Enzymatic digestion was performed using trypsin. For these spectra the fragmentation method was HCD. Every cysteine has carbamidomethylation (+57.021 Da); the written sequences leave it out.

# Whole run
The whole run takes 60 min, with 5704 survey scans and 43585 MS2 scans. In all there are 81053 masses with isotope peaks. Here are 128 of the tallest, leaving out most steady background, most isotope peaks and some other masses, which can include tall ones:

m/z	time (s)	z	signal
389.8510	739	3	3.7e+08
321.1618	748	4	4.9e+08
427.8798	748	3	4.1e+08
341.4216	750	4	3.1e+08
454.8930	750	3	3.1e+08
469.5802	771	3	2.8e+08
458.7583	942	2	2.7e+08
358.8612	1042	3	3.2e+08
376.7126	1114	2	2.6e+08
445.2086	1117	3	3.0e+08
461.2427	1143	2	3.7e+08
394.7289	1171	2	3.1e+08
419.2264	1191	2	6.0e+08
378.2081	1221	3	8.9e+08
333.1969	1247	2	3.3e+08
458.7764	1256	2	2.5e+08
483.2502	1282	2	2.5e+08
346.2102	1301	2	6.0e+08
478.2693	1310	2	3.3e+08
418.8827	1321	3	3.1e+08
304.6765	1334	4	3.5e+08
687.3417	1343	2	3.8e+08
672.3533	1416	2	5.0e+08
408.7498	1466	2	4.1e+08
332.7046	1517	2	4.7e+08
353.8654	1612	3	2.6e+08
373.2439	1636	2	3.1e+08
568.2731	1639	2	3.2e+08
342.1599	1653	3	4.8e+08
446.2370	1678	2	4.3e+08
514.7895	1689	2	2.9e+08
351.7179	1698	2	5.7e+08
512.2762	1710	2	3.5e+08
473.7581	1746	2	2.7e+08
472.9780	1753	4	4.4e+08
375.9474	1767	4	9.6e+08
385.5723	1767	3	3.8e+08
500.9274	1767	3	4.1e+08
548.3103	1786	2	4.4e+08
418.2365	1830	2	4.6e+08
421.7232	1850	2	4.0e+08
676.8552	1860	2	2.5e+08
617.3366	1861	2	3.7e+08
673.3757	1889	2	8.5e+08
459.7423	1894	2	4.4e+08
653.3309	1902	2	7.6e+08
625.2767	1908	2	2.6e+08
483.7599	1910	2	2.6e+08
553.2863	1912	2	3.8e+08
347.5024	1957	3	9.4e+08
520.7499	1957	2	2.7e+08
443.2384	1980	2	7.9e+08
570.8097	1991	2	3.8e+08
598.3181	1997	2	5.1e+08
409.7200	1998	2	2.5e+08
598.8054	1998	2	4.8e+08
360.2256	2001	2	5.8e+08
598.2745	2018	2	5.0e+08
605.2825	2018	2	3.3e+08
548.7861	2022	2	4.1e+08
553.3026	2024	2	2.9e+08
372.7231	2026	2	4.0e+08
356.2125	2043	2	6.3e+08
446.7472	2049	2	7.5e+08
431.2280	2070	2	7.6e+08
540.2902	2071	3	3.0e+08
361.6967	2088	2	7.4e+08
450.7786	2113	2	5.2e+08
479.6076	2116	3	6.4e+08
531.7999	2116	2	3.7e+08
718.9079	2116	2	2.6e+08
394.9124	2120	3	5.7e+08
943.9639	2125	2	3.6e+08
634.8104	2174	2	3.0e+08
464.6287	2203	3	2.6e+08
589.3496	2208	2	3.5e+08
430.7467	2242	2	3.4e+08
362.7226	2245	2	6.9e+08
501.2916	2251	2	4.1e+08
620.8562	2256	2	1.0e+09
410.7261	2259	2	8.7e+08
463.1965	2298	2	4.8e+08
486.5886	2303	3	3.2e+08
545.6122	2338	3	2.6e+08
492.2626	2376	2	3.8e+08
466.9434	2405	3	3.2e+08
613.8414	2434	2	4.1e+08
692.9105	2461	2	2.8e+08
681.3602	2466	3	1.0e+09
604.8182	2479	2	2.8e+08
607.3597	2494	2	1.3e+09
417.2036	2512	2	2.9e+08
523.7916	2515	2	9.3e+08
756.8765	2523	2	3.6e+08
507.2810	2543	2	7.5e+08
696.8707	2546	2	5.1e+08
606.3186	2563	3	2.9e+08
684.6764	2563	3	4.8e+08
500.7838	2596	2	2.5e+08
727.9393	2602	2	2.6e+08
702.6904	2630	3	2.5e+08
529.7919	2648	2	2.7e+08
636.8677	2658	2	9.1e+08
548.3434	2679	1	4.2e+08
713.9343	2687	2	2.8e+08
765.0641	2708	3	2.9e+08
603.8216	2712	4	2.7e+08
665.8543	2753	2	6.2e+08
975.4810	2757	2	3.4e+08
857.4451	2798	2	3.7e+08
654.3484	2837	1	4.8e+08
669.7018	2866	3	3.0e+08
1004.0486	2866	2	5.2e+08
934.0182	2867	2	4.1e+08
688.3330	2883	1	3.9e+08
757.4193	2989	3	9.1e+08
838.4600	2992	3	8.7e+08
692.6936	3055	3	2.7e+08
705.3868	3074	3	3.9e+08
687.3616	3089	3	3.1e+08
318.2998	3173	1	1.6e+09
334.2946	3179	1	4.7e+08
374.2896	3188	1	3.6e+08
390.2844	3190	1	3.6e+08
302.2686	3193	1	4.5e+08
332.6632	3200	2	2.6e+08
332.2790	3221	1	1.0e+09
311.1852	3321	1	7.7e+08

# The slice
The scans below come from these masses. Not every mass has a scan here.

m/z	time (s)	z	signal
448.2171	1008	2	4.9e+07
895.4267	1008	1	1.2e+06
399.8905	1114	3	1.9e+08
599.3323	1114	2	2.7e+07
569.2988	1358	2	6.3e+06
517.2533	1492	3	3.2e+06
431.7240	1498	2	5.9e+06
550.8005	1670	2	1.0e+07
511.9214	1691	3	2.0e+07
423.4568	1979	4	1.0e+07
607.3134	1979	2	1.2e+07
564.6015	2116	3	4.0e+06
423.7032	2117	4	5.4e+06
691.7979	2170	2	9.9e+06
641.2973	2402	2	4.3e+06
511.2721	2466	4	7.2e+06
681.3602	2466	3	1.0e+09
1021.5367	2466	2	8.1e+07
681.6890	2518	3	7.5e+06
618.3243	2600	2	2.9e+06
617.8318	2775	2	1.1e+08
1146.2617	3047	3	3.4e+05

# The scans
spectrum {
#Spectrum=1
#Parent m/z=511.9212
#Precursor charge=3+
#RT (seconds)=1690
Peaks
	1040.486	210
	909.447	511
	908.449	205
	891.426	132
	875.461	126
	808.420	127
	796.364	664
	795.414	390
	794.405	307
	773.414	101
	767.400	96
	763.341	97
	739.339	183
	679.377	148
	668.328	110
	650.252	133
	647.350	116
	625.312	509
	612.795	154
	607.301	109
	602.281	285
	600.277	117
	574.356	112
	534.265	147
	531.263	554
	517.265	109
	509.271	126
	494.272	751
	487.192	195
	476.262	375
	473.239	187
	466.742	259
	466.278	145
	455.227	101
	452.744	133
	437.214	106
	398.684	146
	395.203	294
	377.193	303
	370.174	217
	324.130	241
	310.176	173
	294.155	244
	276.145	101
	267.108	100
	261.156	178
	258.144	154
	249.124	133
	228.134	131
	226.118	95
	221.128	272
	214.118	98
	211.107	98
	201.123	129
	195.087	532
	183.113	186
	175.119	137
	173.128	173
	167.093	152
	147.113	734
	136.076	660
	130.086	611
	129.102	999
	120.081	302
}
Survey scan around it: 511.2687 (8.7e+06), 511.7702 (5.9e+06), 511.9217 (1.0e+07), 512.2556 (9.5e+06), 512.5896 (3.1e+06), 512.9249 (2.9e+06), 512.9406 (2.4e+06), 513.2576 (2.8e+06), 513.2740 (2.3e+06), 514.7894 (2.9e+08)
Interpretation: HGVTVMLGHEYYK
ID confidence: 0.99
Interpreted peaks: 129.102 y1-H2O; 130.086 y1-NH3; 136.076 immonium Y; 147.113 y1; 167.093 a2; 173.128 internal VT-CO; 183.113 internal VT-H2O; 195.087 b2; 201.123 internal VT; 258.144 internal GVT; 267.108 internal HE; 276.145 b3-H2O; 294.155 b3; 310.176 y2; 324.130 internal GHE; 370.174 y5^2; 377.193 b4-H2O; 395.203 b4; 398.684 y6^2; 437.214 internal LGHE; 455.227 y7^2; 466.278 a5; 466.742 b9^2; 473.239 y3; 476.262 b5-H2O; 487.192 internal GHEY; 494.272 b5; 531.263 b10^2; 602.281 y4; 607.301 b6-H2O; 612.795 b11^2; 625.312 b6; 739.339 y5; 795.414 b8; 796.364 y6; 909.447 y7; 1040.486 y8

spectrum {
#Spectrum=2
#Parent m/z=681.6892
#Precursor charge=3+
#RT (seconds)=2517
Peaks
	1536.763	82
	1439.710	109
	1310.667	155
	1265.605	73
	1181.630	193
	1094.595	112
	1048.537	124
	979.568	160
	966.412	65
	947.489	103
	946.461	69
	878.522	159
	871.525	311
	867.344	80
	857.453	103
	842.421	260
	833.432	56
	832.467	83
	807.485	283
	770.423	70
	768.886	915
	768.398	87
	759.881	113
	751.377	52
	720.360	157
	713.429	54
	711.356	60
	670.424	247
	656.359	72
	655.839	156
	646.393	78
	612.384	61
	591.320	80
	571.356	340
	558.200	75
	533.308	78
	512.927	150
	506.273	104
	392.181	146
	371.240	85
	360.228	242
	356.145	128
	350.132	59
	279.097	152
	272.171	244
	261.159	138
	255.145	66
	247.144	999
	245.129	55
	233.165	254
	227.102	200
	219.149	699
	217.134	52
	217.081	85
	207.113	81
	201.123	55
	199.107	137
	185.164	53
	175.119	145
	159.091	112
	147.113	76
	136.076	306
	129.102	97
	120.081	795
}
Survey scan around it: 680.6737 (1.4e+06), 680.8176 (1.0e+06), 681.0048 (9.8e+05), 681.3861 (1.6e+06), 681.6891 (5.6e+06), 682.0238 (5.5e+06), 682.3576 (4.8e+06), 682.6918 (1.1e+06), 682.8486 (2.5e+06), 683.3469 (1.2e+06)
Interpretation: VFIFPEESN[+0.9840]TAHVSLVPR
ID confidence: 0.99
Interpreted peaks: 120.081 immonium F; 175.119 y1; 199.107 internal PE-CO; 201.123 internal SL; 217.081 internal ES; 217.134 internal FP-CO; 219.149 a2; 227.102 internal PE; 233.165 internal FI-CO; 245.129 internal FP; 247.144 b2; 255.145 y2-NH3; 261.159 internal FI; 272.171 y2; 356.145 internal PEE; 360.228 b3; 371.240 y3; 558.200 internal PEESN[+0.9840]; 571.356 y5; 591.320 y11^2; 655.839 y12^2; 670.424 y6; 711.356 y13-H2O^2; 720.360 y13^2; 759.881 y14-H2O^2; 768.886 y14^2; 807.485 y7; 842.421 y15^2; 878.522 y8; 979.568 y9; 1094.595 y10; 1181.630 y11; 1310.667 y12; 1439.710 y13; 1536.763 y14

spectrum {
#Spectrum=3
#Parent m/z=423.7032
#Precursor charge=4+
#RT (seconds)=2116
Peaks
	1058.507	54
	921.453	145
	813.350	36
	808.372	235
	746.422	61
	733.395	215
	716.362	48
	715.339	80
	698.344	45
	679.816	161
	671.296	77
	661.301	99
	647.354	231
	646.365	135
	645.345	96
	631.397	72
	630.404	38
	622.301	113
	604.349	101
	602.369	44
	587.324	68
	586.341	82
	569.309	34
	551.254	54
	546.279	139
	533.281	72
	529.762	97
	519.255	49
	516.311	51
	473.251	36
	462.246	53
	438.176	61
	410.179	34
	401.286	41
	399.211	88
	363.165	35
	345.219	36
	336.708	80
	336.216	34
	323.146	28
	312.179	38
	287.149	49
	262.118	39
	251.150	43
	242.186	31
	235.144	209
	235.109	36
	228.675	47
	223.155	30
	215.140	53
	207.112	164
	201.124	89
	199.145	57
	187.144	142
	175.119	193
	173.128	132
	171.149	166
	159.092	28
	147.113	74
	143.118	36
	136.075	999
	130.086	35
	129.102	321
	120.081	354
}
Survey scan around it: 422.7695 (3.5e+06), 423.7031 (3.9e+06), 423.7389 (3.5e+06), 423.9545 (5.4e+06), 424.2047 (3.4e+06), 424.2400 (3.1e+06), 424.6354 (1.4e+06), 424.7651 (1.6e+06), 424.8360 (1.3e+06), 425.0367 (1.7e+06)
Interpretation: VYAN[+0.9840]GQHLFDFSHR
ID confidence: 0.90
Interpreted peaks: 120.081 immonium F; 136.075 immonium Y; 175.119 y1; 207.112 internal YA-CO; 223.155 internal HL-CO; 235.109 internal YA; 235.144 a2; 251.150 internal HL; 312.179 y2; 323.146 internal GQH; 399.211 y3; 438.176 internal N[+0.9840]GQH; 529.762 y8^2; 546.279 y4; 622.301 y10^2; 661.301 y5; 671.296 y11-NH3^2; 679.816 y11^2; 715.339 y12^2; 808.372 y6; 921.453 y7; 1058.507 y8

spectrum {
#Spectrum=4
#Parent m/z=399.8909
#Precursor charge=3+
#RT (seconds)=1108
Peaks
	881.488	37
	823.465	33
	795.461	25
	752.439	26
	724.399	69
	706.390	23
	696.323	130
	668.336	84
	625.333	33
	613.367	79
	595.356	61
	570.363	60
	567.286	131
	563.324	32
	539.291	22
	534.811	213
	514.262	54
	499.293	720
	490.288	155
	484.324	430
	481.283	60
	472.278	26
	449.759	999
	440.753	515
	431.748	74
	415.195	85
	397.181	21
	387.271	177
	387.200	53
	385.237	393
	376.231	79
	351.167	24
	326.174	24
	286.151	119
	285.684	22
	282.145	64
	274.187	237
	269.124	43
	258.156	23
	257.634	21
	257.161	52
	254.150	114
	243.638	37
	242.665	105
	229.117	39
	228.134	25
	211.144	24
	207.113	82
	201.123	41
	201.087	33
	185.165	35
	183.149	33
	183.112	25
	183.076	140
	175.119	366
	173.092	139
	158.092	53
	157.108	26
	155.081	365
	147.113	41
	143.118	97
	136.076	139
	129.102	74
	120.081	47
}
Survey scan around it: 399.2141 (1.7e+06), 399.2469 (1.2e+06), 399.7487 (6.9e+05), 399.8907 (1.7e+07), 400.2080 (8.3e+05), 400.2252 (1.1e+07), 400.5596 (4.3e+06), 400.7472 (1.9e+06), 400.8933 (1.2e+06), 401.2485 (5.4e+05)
Interpretation: EAVEREPLVR
ID confidence: 0.99
Interpreted peaks: 157.108 y1-H2O; 158.092 y1-NH3; 173.092 a2; 175.119 y1; 183.076 b2-H2O; 183.149 internal PL-CO; 201.087 b2; 201.123 internal VE-CO; 211.144 internal PL; 229.117 internal VE; 242.665 y4^2; 257.161 y2-NH3; 258.156 internal ER-CO; 274.187 y2; 282.145 b3-H2O; 286.151 internal ER; 376.231 y6-H2O^2; 385.237 y6^2; 387.271 y3; 397.181 internal ERE-H2O; 415.195 internal ERE; 440.753 y7-H2O^2; 449.759 y7^2; 484.324 y4; 490.288 y8-H2O^2; 499.293 y8^2; 514.262 internal VERE; 534.811 y9^2; 567.286 b5-H2O; 595.356 y5-H2O; 613.367 y5; 752.439 y6-NH3; 881.488 y7-NH3

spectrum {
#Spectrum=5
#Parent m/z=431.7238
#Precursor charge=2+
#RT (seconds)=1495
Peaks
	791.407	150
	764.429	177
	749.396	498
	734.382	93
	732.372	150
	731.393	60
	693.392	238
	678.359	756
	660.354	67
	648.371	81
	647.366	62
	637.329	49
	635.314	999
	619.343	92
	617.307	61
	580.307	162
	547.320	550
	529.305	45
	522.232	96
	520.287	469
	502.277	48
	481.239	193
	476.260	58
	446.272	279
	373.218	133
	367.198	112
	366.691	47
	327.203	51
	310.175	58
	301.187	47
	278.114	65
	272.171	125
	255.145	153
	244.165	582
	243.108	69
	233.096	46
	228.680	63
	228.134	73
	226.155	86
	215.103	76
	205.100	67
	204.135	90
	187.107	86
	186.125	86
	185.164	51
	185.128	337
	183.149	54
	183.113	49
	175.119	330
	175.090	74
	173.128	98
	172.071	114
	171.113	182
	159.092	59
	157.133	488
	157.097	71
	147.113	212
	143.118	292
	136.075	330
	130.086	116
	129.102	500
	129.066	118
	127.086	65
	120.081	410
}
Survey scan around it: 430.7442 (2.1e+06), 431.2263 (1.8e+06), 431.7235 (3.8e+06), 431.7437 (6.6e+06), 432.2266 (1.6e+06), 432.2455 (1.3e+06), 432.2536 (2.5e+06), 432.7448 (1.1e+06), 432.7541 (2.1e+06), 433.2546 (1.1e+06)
Interpretation: AGVDFTPR
ID confidence: 0.98
Interpreted peaks: 120.081 immonium F; 129.066 b2; 175.119 y1; 228.134 b3; 255.145 y2-NH3; 272.171 y2; 373.218 y3; 502.277 y4-H2O; 520.287 y4; 617.307 y5-H2O; 635.314 y5; 734.382 y6; 791.407 y7

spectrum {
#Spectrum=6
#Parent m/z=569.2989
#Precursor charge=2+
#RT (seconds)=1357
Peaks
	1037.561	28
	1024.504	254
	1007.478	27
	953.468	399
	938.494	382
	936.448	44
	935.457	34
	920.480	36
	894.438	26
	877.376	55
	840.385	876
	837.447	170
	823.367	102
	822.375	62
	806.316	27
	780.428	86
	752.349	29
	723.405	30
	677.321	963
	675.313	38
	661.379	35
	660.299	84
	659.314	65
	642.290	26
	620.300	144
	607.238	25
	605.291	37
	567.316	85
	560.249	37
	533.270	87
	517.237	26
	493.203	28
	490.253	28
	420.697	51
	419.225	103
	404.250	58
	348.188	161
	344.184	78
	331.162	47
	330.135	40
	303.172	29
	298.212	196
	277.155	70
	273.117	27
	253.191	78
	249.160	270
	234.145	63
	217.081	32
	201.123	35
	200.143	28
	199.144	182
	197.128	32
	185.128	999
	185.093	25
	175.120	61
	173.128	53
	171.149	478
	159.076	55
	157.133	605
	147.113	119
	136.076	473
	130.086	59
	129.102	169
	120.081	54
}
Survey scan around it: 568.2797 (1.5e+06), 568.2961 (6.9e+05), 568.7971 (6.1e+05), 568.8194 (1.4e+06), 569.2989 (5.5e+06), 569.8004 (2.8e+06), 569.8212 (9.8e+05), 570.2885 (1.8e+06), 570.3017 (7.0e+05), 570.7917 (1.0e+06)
Interpretation: IALYGSNANSK
ID confidence: 0.99
Interpreted peaks: 129.102 y1-H2O; 130.086 y1-NH3; 136.076 immonium Y; 147.113 y1; 157.133 a2; 185.128 b2; 234.145 y2; 249.160 internal LY-CO; 273.117 internal SNA; 277.155 internal LY; 298.212 b3; 331.162 y3-NH3; 348.188 y3; 419.225 y4; 420.697 y8^2; 533.270 y5; 620.300 y6; 659.314 y7-H2O; 660.299 y7-NH3; 677.321 y7; 822.375 y8-H2O; 840.385 y8; 935.457 y9-H2O; 936.448 y9-NH3; 953.468 y9; 1007.478 y10-NH3; 1024.504 y10

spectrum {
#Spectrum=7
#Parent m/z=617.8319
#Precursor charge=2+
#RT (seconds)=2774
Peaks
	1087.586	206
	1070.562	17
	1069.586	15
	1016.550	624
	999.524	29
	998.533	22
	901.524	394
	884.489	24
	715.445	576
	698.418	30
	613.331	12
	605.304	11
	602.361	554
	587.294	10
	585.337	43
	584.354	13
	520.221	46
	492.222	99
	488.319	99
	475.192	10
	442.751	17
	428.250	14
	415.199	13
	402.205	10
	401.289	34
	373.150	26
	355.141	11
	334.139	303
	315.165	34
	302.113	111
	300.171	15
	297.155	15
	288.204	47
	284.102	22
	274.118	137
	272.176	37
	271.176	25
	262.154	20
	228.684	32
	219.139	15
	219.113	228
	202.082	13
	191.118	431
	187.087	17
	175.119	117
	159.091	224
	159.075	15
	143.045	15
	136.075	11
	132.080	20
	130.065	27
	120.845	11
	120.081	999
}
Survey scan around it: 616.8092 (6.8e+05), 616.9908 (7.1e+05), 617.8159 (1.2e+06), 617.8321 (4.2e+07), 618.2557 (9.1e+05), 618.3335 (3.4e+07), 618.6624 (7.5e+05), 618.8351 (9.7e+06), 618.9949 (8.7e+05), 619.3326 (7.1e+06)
Interpretation: FADWINSIIR
ID confidence: 0.99
Interpreted peaks: 120.081 immonium F; 159.091 immonium W; 175.119 y1; 191.118 a2; 202.082 internal NS; 219.113 b2; 271.176 y2-NH3; 272.176 internal WI-CO; 274.118 internal DW-CO; 288.204 y2; 297.155 internal INS-H2O; 300.171 internal WI; 302.113 internal DW; 315.165 internal INS; 334.139 b3; 373.150 internal ADW; 401.289 y3; 415.199 internal DWI; 428.250 internal INSI; 442.751 y7-NH3^2; 488.319 y4; 492.222 a4; 520.221 b4; 584.354 y5-H2O; 585.337 y5-NH3; 602.361 y5; 698.418 y6-NH3; 715.445 y6; 884.489 y7-NH3; 901.524 y7; 998.533 y8-H2O; 999.524 y8-NH3; 1016.550 y8; 1069.586 y9-H2O; 1070.562 y9-NH3; 1087.586 y9

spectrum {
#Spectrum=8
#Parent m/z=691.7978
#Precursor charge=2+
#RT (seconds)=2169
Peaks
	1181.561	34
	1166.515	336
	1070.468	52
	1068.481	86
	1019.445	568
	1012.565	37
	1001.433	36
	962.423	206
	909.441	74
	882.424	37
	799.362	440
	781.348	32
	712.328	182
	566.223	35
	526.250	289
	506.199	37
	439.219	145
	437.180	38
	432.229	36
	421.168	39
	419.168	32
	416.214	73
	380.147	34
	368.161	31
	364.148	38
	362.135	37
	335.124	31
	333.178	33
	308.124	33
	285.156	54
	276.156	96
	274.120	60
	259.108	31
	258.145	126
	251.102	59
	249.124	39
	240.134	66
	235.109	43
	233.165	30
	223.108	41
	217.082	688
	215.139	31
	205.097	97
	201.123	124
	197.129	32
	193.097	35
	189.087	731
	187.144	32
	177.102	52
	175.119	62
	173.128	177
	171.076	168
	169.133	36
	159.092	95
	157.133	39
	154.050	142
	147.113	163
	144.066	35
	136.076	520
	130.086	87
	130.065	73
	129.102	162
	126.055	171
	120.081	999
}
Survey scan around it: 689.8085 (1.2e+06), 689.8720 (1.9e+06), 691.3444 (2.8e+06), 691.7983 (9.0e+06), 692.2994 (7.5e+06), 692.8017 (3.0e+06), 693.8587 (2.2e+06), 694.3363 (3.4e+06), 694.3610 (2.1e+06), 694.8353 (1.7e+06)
Interpretation: SEFGYSWSYEK
ID confidence: 0.99
Interpreted peaks: 120.081 immonium F; 129.102 y1-H2O; 130.086 y1-NH3; 136.076 immonium Y; 147.113 y1; 159.092 immonium W; 177.102 internal FG-CO; 189.087 a2; 205.097 internal FG; 217.082 b2; 223.108 internal YS-CO; 251.102 internal YS; 258.145 y2-H2O; 274.120 internal SW; 276.156 y2; 308.124 internal GYS; 362.135 internal SYE-H2O; 364.148 b3; 368.161 internal FGY; 380.147 internal SYE; 419.168 internal YSW-H2O; 421.168 b4; 437.180 internal YSW; 439.219 y3; 526.250 y4; 566.223 b5-H2O; 712.328 y5; 781.348 y6-H2O; 799.362 y6; 962.423 y7; 1001.433 y8-H2O; 1019.445 y8; 1166.515 y9

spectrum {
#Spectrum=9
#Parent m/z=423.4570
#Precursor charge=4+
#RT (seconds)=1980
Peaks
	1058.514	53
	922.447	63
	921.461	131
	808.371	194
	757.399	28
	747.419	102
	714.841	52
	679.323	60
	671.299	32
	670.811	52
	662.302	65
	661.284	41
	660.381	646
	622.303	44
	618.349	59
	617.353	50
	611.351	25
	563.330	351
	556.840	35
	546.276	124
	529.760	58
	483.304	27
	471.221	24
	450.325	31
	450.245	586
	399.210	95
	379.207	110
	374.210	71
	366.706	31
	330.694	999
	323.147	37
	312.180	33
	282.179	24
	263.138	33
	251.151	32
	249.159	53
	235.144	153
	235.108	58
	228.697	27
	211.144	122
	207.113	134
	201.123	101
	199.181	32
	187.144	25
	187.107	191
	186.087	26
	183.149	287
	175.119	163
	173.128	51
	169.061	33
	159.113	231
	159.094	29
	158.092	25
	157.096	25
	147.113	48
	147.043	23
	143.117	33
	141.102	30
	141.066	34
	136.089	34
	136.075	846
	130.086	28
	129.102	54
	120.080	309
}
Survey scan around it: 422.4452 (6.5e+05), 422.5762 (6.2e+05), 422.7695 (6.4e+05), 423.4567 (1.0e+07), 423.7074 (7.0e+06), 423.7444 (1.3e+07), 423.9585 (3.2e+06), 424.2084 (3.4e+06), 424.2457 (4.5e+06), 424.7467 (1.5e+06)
Compared with scan 3, this peptide measures about 0.98 Da lighter. The peaks in common include that scan's y2, y3, y4, y6, y7, y8, y8^2 and y10^2. Moved by the same mass, divided by the ion's charge: that scan's y11^2 to 679.323, y12^2 to 714.841.
Interpretation: VYANGQHLFDFSHR
ID confidence: 0.99
Interpreted peaks: 120.080 immonium F; 136.075 immonium Y; 158.092 y1-NH3; 175.119 y1; 235.144 a2; 263.138 b2; 312.180 y2; 323.147 internal GQH; 379.207 internal QHL; 399.210 y3; 529.760 y8^2; 546.276 y4; 622.303 y10^2; 670.811 y11-NH3^2; 679.323 y11^2; 714.841 y12^2; 808.371 y6; 921.461 y7; 1058.514 y8

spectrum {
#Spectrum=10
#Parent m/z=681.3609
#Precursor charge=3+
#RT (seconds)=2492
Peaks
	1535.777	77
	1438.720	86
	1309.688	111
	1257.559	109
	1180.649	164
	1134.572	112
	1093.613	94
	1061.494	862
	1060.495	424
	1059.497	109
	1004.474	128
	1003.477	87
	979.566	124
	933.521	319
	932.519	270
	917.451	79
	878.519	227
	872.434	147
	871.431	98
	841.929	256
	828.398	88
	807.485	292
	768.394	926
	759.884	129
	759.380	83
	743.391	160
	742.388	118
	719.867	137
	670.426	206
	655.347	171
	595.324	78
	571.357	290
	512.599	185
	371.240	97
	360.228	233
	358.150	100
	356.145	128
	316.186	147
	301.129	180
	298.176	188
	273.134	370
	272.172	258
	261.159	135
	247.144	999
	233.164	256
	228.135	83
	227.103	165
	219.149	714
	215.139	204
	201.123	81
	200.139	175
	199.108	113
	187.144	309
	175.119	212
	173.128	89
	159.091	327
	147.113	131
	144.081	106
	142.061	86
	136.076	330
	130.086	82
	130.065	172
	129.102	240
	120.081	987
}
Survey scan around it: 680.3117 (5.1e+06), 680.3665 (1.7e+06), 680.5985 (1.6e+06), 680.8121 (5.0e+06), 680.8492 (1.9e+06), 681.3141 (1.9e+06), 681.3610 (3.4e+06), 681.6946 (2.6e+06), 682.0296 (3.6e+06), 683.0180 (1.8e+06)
Relative to scan 2, this peptide measures about 0.98 Da lighter. Recurring here: scan 2's y1, y2, y3, y5, y6, y7, y8 and y9. Shifted by that mass, divided by the ion's charge: that scan's y10 to 1093.613, y11 to 1180.649, y12 to 1309.688, y12^2 to 655.347, y13 to 1438.720.
Interpretation: VFIFPEESNTAHVSLVPR
ID confidence: 0.99
Interpreted peaks: 120.081 immonium F; 173.128 internal SL-CO; 175.119 y1; 199.108 internal PE-CO; 201.123 internal SL; 219.149 a2; 227.103 internal PE; 233.164 internal FI-CO; 247.144 b2; 261.159 internal FI; 272.172 y2; 356.145 internal PEE; 360.228 b3; 371.240 y3; 571.357 y5; 655.347 y12^2; 670.426 y6; 719.867 y13^2; 759.884 y14-NH3^2; 768.394 y14^2; 807.485 y7; 841.929 y15^2; 878.519 y8; 979.566 y9; 1093.613 y10; 1180.649 y11; 1309.688 y12; 1438.720 y13; 1535.777 y14

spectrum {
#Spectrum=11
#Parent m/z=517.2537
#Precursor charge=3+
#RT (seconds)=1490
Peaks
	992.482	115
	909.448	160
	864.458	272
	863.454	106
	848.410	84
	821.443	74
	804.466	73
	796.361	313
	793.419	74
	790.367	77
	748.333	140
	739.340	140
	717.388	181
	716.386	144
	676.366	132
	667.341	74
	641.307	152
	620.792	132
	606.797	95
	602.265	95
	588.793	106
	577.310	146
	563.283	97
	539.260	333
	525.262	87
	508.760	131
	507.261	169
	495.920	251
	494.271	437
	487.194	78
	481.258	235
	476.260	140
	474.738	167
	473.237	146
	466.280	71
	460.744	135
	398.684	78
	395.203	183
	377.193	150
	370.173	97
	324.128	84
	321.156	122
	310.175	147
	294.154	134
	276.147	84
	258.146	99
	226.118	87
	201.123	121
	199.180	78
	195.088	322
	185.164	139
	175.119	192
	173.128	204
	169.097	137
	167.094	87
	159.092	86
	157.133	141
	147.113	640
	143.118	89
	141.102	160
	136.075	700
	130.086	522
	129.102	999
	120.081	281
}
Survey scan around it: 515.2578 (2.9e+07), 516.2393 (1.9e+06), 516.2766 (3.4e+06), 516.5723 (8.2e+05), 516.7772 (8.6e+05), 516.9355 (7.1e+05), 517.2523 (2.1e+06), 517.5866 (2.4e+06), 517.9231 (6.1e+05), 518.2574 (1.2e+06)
Relative to scan 1, the neutral mass is about 16.00 Da heavier. Recurring here: that scan's y1, y2, y3, y5, y5^2, y6, y6^2 and y7. Moved by the same mass, divided by the ion's charge: scan 1's b6 to 641.307, b9^2 to 474.738, b10^2 to 539.260, b11^2 to 620.792.
Interpretation: HGVTVM[+15.9949]LGHEYYK
ID confidence: 0.99
Interpreted peaks: 129.102 y1-H2O; 130.086 y1-NH3; 136.075 immonium Y; 147.113 y1; 167.094 a2; 173.128 internal VT-CO; 195.088 b2; 201.123 internal VT; 258.146 internal GVT; 276.147 b3-H2O; 294.154 b3; 310.175 y2; 321.156 b6^2; 324.128 internal GHE; 370.173 y5^2; 377.193 b4-H2O; 395.203 b4; 398.684 y6^2; 466.280 a5; 473.237 y3; 474.738 b9^2; 476.260 b5-H2O; 487.194 internal GHEY; 494.271 b5; 495.920 precursor-CH4SO^3; 539.260 b10^2; 577.310 b6-CH4SO; 620.792 b11^2; 641.307 b6; 739.340 y5; 796.361 y6; 909.448 y7; 992.482 y8-CH4SO

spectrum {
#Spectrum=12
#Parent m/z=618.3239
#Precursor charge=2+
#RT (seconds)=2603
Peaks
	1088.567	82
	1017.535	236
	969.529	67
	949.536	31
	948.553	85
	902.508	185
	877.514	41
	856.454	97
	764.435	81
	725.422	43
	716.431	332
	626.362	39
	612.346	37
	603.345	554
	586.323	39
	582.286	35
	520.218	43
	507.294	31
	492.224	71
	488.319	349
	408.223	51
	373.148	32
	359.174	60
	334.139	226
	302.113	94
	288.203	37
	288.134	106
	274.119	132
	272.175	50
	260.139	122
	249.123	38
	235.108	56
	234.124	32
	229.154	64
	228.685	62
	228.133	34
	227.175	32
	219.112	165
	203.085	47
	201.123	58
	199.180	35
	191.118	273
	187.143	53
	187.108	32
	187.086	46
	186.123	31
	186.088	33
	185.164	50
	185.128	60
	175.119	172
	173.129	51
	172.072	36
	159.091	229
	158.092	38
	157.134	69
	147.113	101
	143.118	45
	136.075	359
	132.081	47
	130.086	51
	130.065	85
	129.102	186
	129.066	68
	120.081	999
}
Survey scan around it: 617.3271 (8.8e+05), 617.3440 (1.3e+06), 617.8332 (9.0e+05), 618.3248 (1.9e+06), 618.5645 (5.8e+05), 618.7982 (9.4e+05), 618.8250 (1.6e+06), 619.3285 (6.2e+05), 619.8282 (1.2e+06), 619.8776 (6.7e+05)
Against scan 7, the neutral mass is about 0.98 Da heavier. Recurring here: scan 7's b2, b3, b4, y1, y2 and y4. Shifted by that mass: scan 7's y5 to 603.345, y6 to 716.431, y7 to 902.508, y8 to 1017.535, y9 to 1088.567.
Interpretation: FADWIN[+0.9840]SIIR
ID confidence: 0.99
Interpreted peaks: 120.081 immonium F; 158.092 y1-NH3; 159.091 immonium W; 173.129 internal SI-CO; 175.119 y1; 191.118 a2; 199.180 internal II-CO; 201.123 internal SI; 219.112 b2; 227.175 internal II; 274.119 internal DW-CO; 288.203 y2; 302.113 internal DW; 334.139 b3; 373.148 internal ADW; 488.319 y4; 492.224 a4; 520.218 b4; 586.323 y5-NH3; 603.345 y5; 716.431 y6; 902.508 y7; 1017.535 y8; 1088.567 y9

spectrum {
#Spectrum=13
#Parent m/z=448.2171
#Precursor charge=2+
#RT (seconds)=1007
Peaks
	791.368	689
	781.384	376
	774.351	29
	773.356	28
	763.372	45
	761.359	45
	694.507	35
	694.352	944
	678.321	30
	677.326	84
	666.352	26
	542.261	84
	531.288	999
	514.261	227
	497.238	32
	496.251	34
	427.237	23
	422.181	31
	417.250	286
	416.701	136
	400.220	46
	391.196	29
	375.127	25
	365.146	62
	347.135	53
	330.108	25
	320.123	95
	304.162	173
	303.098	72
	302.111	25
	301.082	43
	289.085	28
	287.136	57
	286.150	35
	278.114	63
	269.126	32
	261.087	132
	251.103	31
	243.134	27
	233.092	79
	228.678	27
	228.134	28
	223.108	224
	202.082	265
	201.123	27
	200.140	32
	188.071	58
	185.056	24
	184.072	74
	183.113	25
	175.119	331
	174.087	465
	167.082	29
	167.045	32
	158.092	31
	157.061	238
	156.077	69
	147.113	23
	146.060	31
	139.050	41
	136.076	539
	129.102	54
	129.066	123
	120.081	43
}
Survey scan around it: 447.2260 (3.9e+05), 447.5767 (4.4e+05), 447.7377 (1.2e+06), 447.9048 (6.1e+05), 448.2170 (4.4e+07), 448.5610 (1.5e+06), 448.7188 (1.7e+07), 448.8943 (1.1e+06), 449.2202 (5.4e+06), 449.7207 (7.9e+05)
Interpretation: NSYNLER
ID confidence: 0.99
Interpreted peaks: 136.076 immonium Y; 158.092 y1-NH3; 174.087 a2; 175.119 y1; 184.072 b2-H2O; 185.056 b2-NH3; 200.140 internal NL-CO; 202.082 b2; 223.108 internal SY-CO; 228.134 internal NL; 233.092 internal SY-H2O; 243.134 internal LE; 251.103 internal SY; 278.114 internal YN; 286.150 y2-H2O; 287.136 y2-NH3; 304.162 y2; 347.135 b3-H2O; 365.146 b3; 391.196 y6^2; 400.220 y3-NH3; 417.250 y3; 514.261 y4-NH3; 531.288 y4; 677.326 y5-NH3; 694.352 y5; 763.372 y6-H2O; 781.384 y6

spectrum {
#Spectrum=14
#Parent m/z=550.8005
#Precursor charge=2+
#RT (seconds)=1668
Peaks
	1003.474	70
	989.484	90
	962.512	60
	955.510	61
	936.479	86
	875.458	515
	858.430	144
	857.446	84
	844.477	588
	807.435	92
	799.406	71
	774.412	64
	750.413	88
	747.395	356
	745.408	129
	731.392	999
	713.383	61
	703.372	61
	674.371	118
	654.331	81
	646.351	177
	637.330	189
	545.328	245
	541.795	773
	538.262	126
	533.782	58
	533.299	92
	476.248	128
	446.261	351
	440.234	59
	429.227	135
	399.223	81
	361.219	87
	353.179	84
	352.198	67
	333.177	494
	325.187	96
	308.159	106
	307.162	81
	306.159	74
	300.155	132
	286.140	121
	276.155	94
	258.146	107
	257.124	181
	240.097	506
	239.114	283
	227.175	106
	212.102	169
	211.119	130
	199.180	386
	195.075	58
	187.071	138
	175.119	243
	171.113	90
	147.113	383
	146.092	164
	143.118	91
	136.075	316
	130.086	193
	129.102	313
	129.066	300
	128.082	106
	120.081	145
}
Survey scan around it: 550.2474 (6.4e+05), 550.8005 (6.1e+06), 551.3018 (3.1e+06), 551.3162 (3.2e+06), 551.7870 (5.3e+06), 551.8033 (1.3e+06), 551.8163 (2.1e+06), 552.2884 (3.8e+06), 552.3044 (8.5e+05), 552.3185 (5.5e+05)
Interpretation: QQIGEVLGEK
ID confidence: 0.99
Interpreted peaks: 129.102 y1-H2O; 130.086 y1-NH3; 143.118 internal IG-CO; 147.113 y1; 171.113 internal IG; 187.071 internal GE; 239.114 b2-H2O; 240.097 b2-NH3; 257.124 b2; 258.146 y2-H2O; 276.155 y2; 286.140 internal GEV; 300.155 internal IGE; 333.177 y3; 352.198 b3-H2O; 353.179 b3-NH3; 399.223 internal IGEV; 446.261 y4; 538.262 b5-H2O; 541.795 precursor-H2O^2; 545.328 y5; 637.330 b6-H2O; 674.371 y6; 713.383 y7-H2O; 731.392 y7; 750.413 b7-H2O; 807.435 b8-H2O; 844.477 y8; 936.479 b9-H2O; 955.510 y9-NH3

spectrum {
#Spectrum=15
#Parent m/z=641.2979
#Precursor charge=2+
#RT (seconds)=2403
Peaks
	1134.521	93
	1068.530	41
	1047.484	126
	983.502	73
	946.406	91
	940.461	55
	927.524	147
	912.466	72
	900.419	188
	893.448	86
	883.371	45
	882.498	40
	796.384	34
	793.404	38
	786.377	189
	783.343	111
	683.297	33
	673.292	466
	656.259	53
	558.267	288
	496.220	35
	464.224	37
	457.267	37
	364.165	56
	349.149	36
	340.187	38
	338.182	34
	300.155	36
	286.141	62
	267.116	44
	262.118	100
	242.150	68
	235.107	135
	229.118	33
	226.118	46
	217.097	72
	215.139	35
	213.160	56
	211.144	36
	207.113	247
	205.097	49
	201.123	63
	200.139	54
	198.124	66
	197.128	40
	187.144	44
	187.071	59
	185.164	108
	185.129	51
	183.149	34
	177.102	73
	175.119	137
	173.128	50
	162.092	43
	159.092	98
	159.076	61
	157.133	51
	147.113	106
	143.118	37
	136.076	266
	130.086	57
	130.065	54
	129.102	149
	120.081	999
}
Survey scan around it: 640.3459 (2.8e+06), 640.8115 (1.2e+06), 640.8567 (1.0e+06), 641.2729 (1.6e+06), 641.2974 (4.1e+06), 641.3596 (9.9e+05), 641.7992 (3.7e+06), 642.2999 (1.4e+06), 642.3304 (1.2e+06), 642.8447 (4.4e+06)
Interpretation: FSFNIDGYYR
ID confidence: 0.99
Interpreted peaks: 120.081 immonium F; 136.076 immonium Y; 175.119 y1; 201.123 internal ID-CO; 207.113 a2; 217.097 b2-H2O; 229.118 internal ID; 235.107 b2; 262.118 internal FN; 286.141 internal IDG; 338.182 y2; 349.149 internal SFN; 364.165 b3-H2O; 496.220 b4; 558.267 y4; 673.292 y5; 786.377 y6; 900.419 y7; 1047.484 y8; 1134.521 y9

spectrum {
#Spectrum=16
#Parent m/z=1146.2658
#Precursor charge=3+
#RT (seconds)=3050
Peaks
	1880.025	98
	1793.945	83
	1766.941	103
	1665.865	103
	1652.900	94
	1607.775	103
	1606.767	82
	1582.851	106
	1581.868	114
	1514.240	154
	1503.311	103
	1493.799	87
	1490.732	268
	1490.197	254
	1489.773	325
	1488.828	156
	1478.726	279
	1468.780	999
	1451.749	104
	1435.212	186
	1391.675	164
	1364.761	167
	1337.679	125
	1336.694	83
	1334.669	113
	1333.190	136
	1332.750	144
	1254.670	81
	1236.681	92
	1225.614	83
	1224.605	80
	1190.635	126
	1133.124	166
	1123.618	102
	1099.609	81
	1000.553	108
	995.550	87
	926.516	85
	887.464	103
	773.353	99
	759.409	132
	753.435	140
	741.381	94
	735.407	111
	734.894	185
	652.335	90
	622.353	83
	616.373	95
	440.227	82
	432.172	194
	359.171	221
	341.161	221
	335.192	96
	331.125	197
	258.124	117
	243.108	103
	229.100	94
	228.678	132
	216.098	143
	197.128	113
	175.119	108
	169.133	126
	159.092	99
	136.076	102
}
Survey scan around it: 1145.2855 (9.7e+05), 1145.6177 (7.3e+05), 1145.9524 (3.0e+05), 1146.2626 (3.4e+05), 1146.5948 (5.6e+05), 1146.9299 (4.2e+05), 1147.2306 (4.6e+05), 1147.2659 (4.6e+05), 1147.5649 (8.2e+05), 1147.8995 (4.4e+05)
Interpretation: TNDTPMIGTLAGANSLLNALPE[+14.0157]EVIQHTFNLK
ID confidence: 0.20
Not ruled out: TNDTPMIGTLAGANSLLNALPEE[+14.0157]VIQHTFNLK 0.20; something else 0.60
Positional isomers that this scan does not fully resolve.
Interpreted peaks (first sequence): 216.098 b2; 243.108 internal GAN; 331.125 b3; 432.172 b4; 622.353 y5; 734.894 y12^2; 759.409 y6; 773.353 b7; 1000.553 y8; 1133.124 y20^2; 1451.749 y12-NH3; 1468.780 y12; 1503.311 y28^2; 1581.868 y13; 1652.900 y14; 1766.941 y15; 1880.025 y16

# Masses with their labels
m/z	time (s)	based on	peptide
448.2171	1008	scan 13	NSYNLER
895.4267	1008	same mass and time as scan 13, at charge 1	NSYNLER
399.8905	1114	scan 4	EAVEREPLVR
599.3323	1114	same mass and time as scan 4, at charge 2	EAVEREPLVR
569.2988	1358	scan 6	IALYGSNANSK
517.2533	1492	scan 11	HGVTVM[+15.9949]LGHEYYK
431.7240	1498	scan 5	AGVDFTPR
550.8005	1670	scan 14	QQIGEVLGEK
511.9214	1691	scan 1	HGVTVMLGHEYYK
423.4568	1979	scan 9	VYANGQHLFDFSHR
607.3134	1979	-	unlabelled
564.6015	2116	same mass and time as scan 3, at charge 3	VYAN[+0.9840]GQHLFDFSHR
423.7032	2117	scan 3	VYAN[+0.9840]GQHLFDFSHR
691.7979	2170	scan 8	SEFGYSWSYEK
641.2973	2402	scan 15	FSFNIDGYYR
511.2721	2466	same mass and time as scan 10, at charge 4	VFIFPEESNTAHVSLVPR
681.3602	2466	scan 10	VFIFPEESNTAHVSLVPR
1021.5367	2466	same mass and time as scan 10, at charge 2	VFIFPEESNTAHVSLVPR
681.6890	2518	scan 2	VFIFPEESN[+0.9840]TAHVSLVPR
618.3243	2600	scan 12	FADWIN[+0.9840]SIIR
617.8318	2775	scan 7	FADWINSIIR
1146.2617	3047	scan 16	TNDTPMIGTLAGANSLLNALPE[+14.0157]EVIQHTFNLK (only a guess)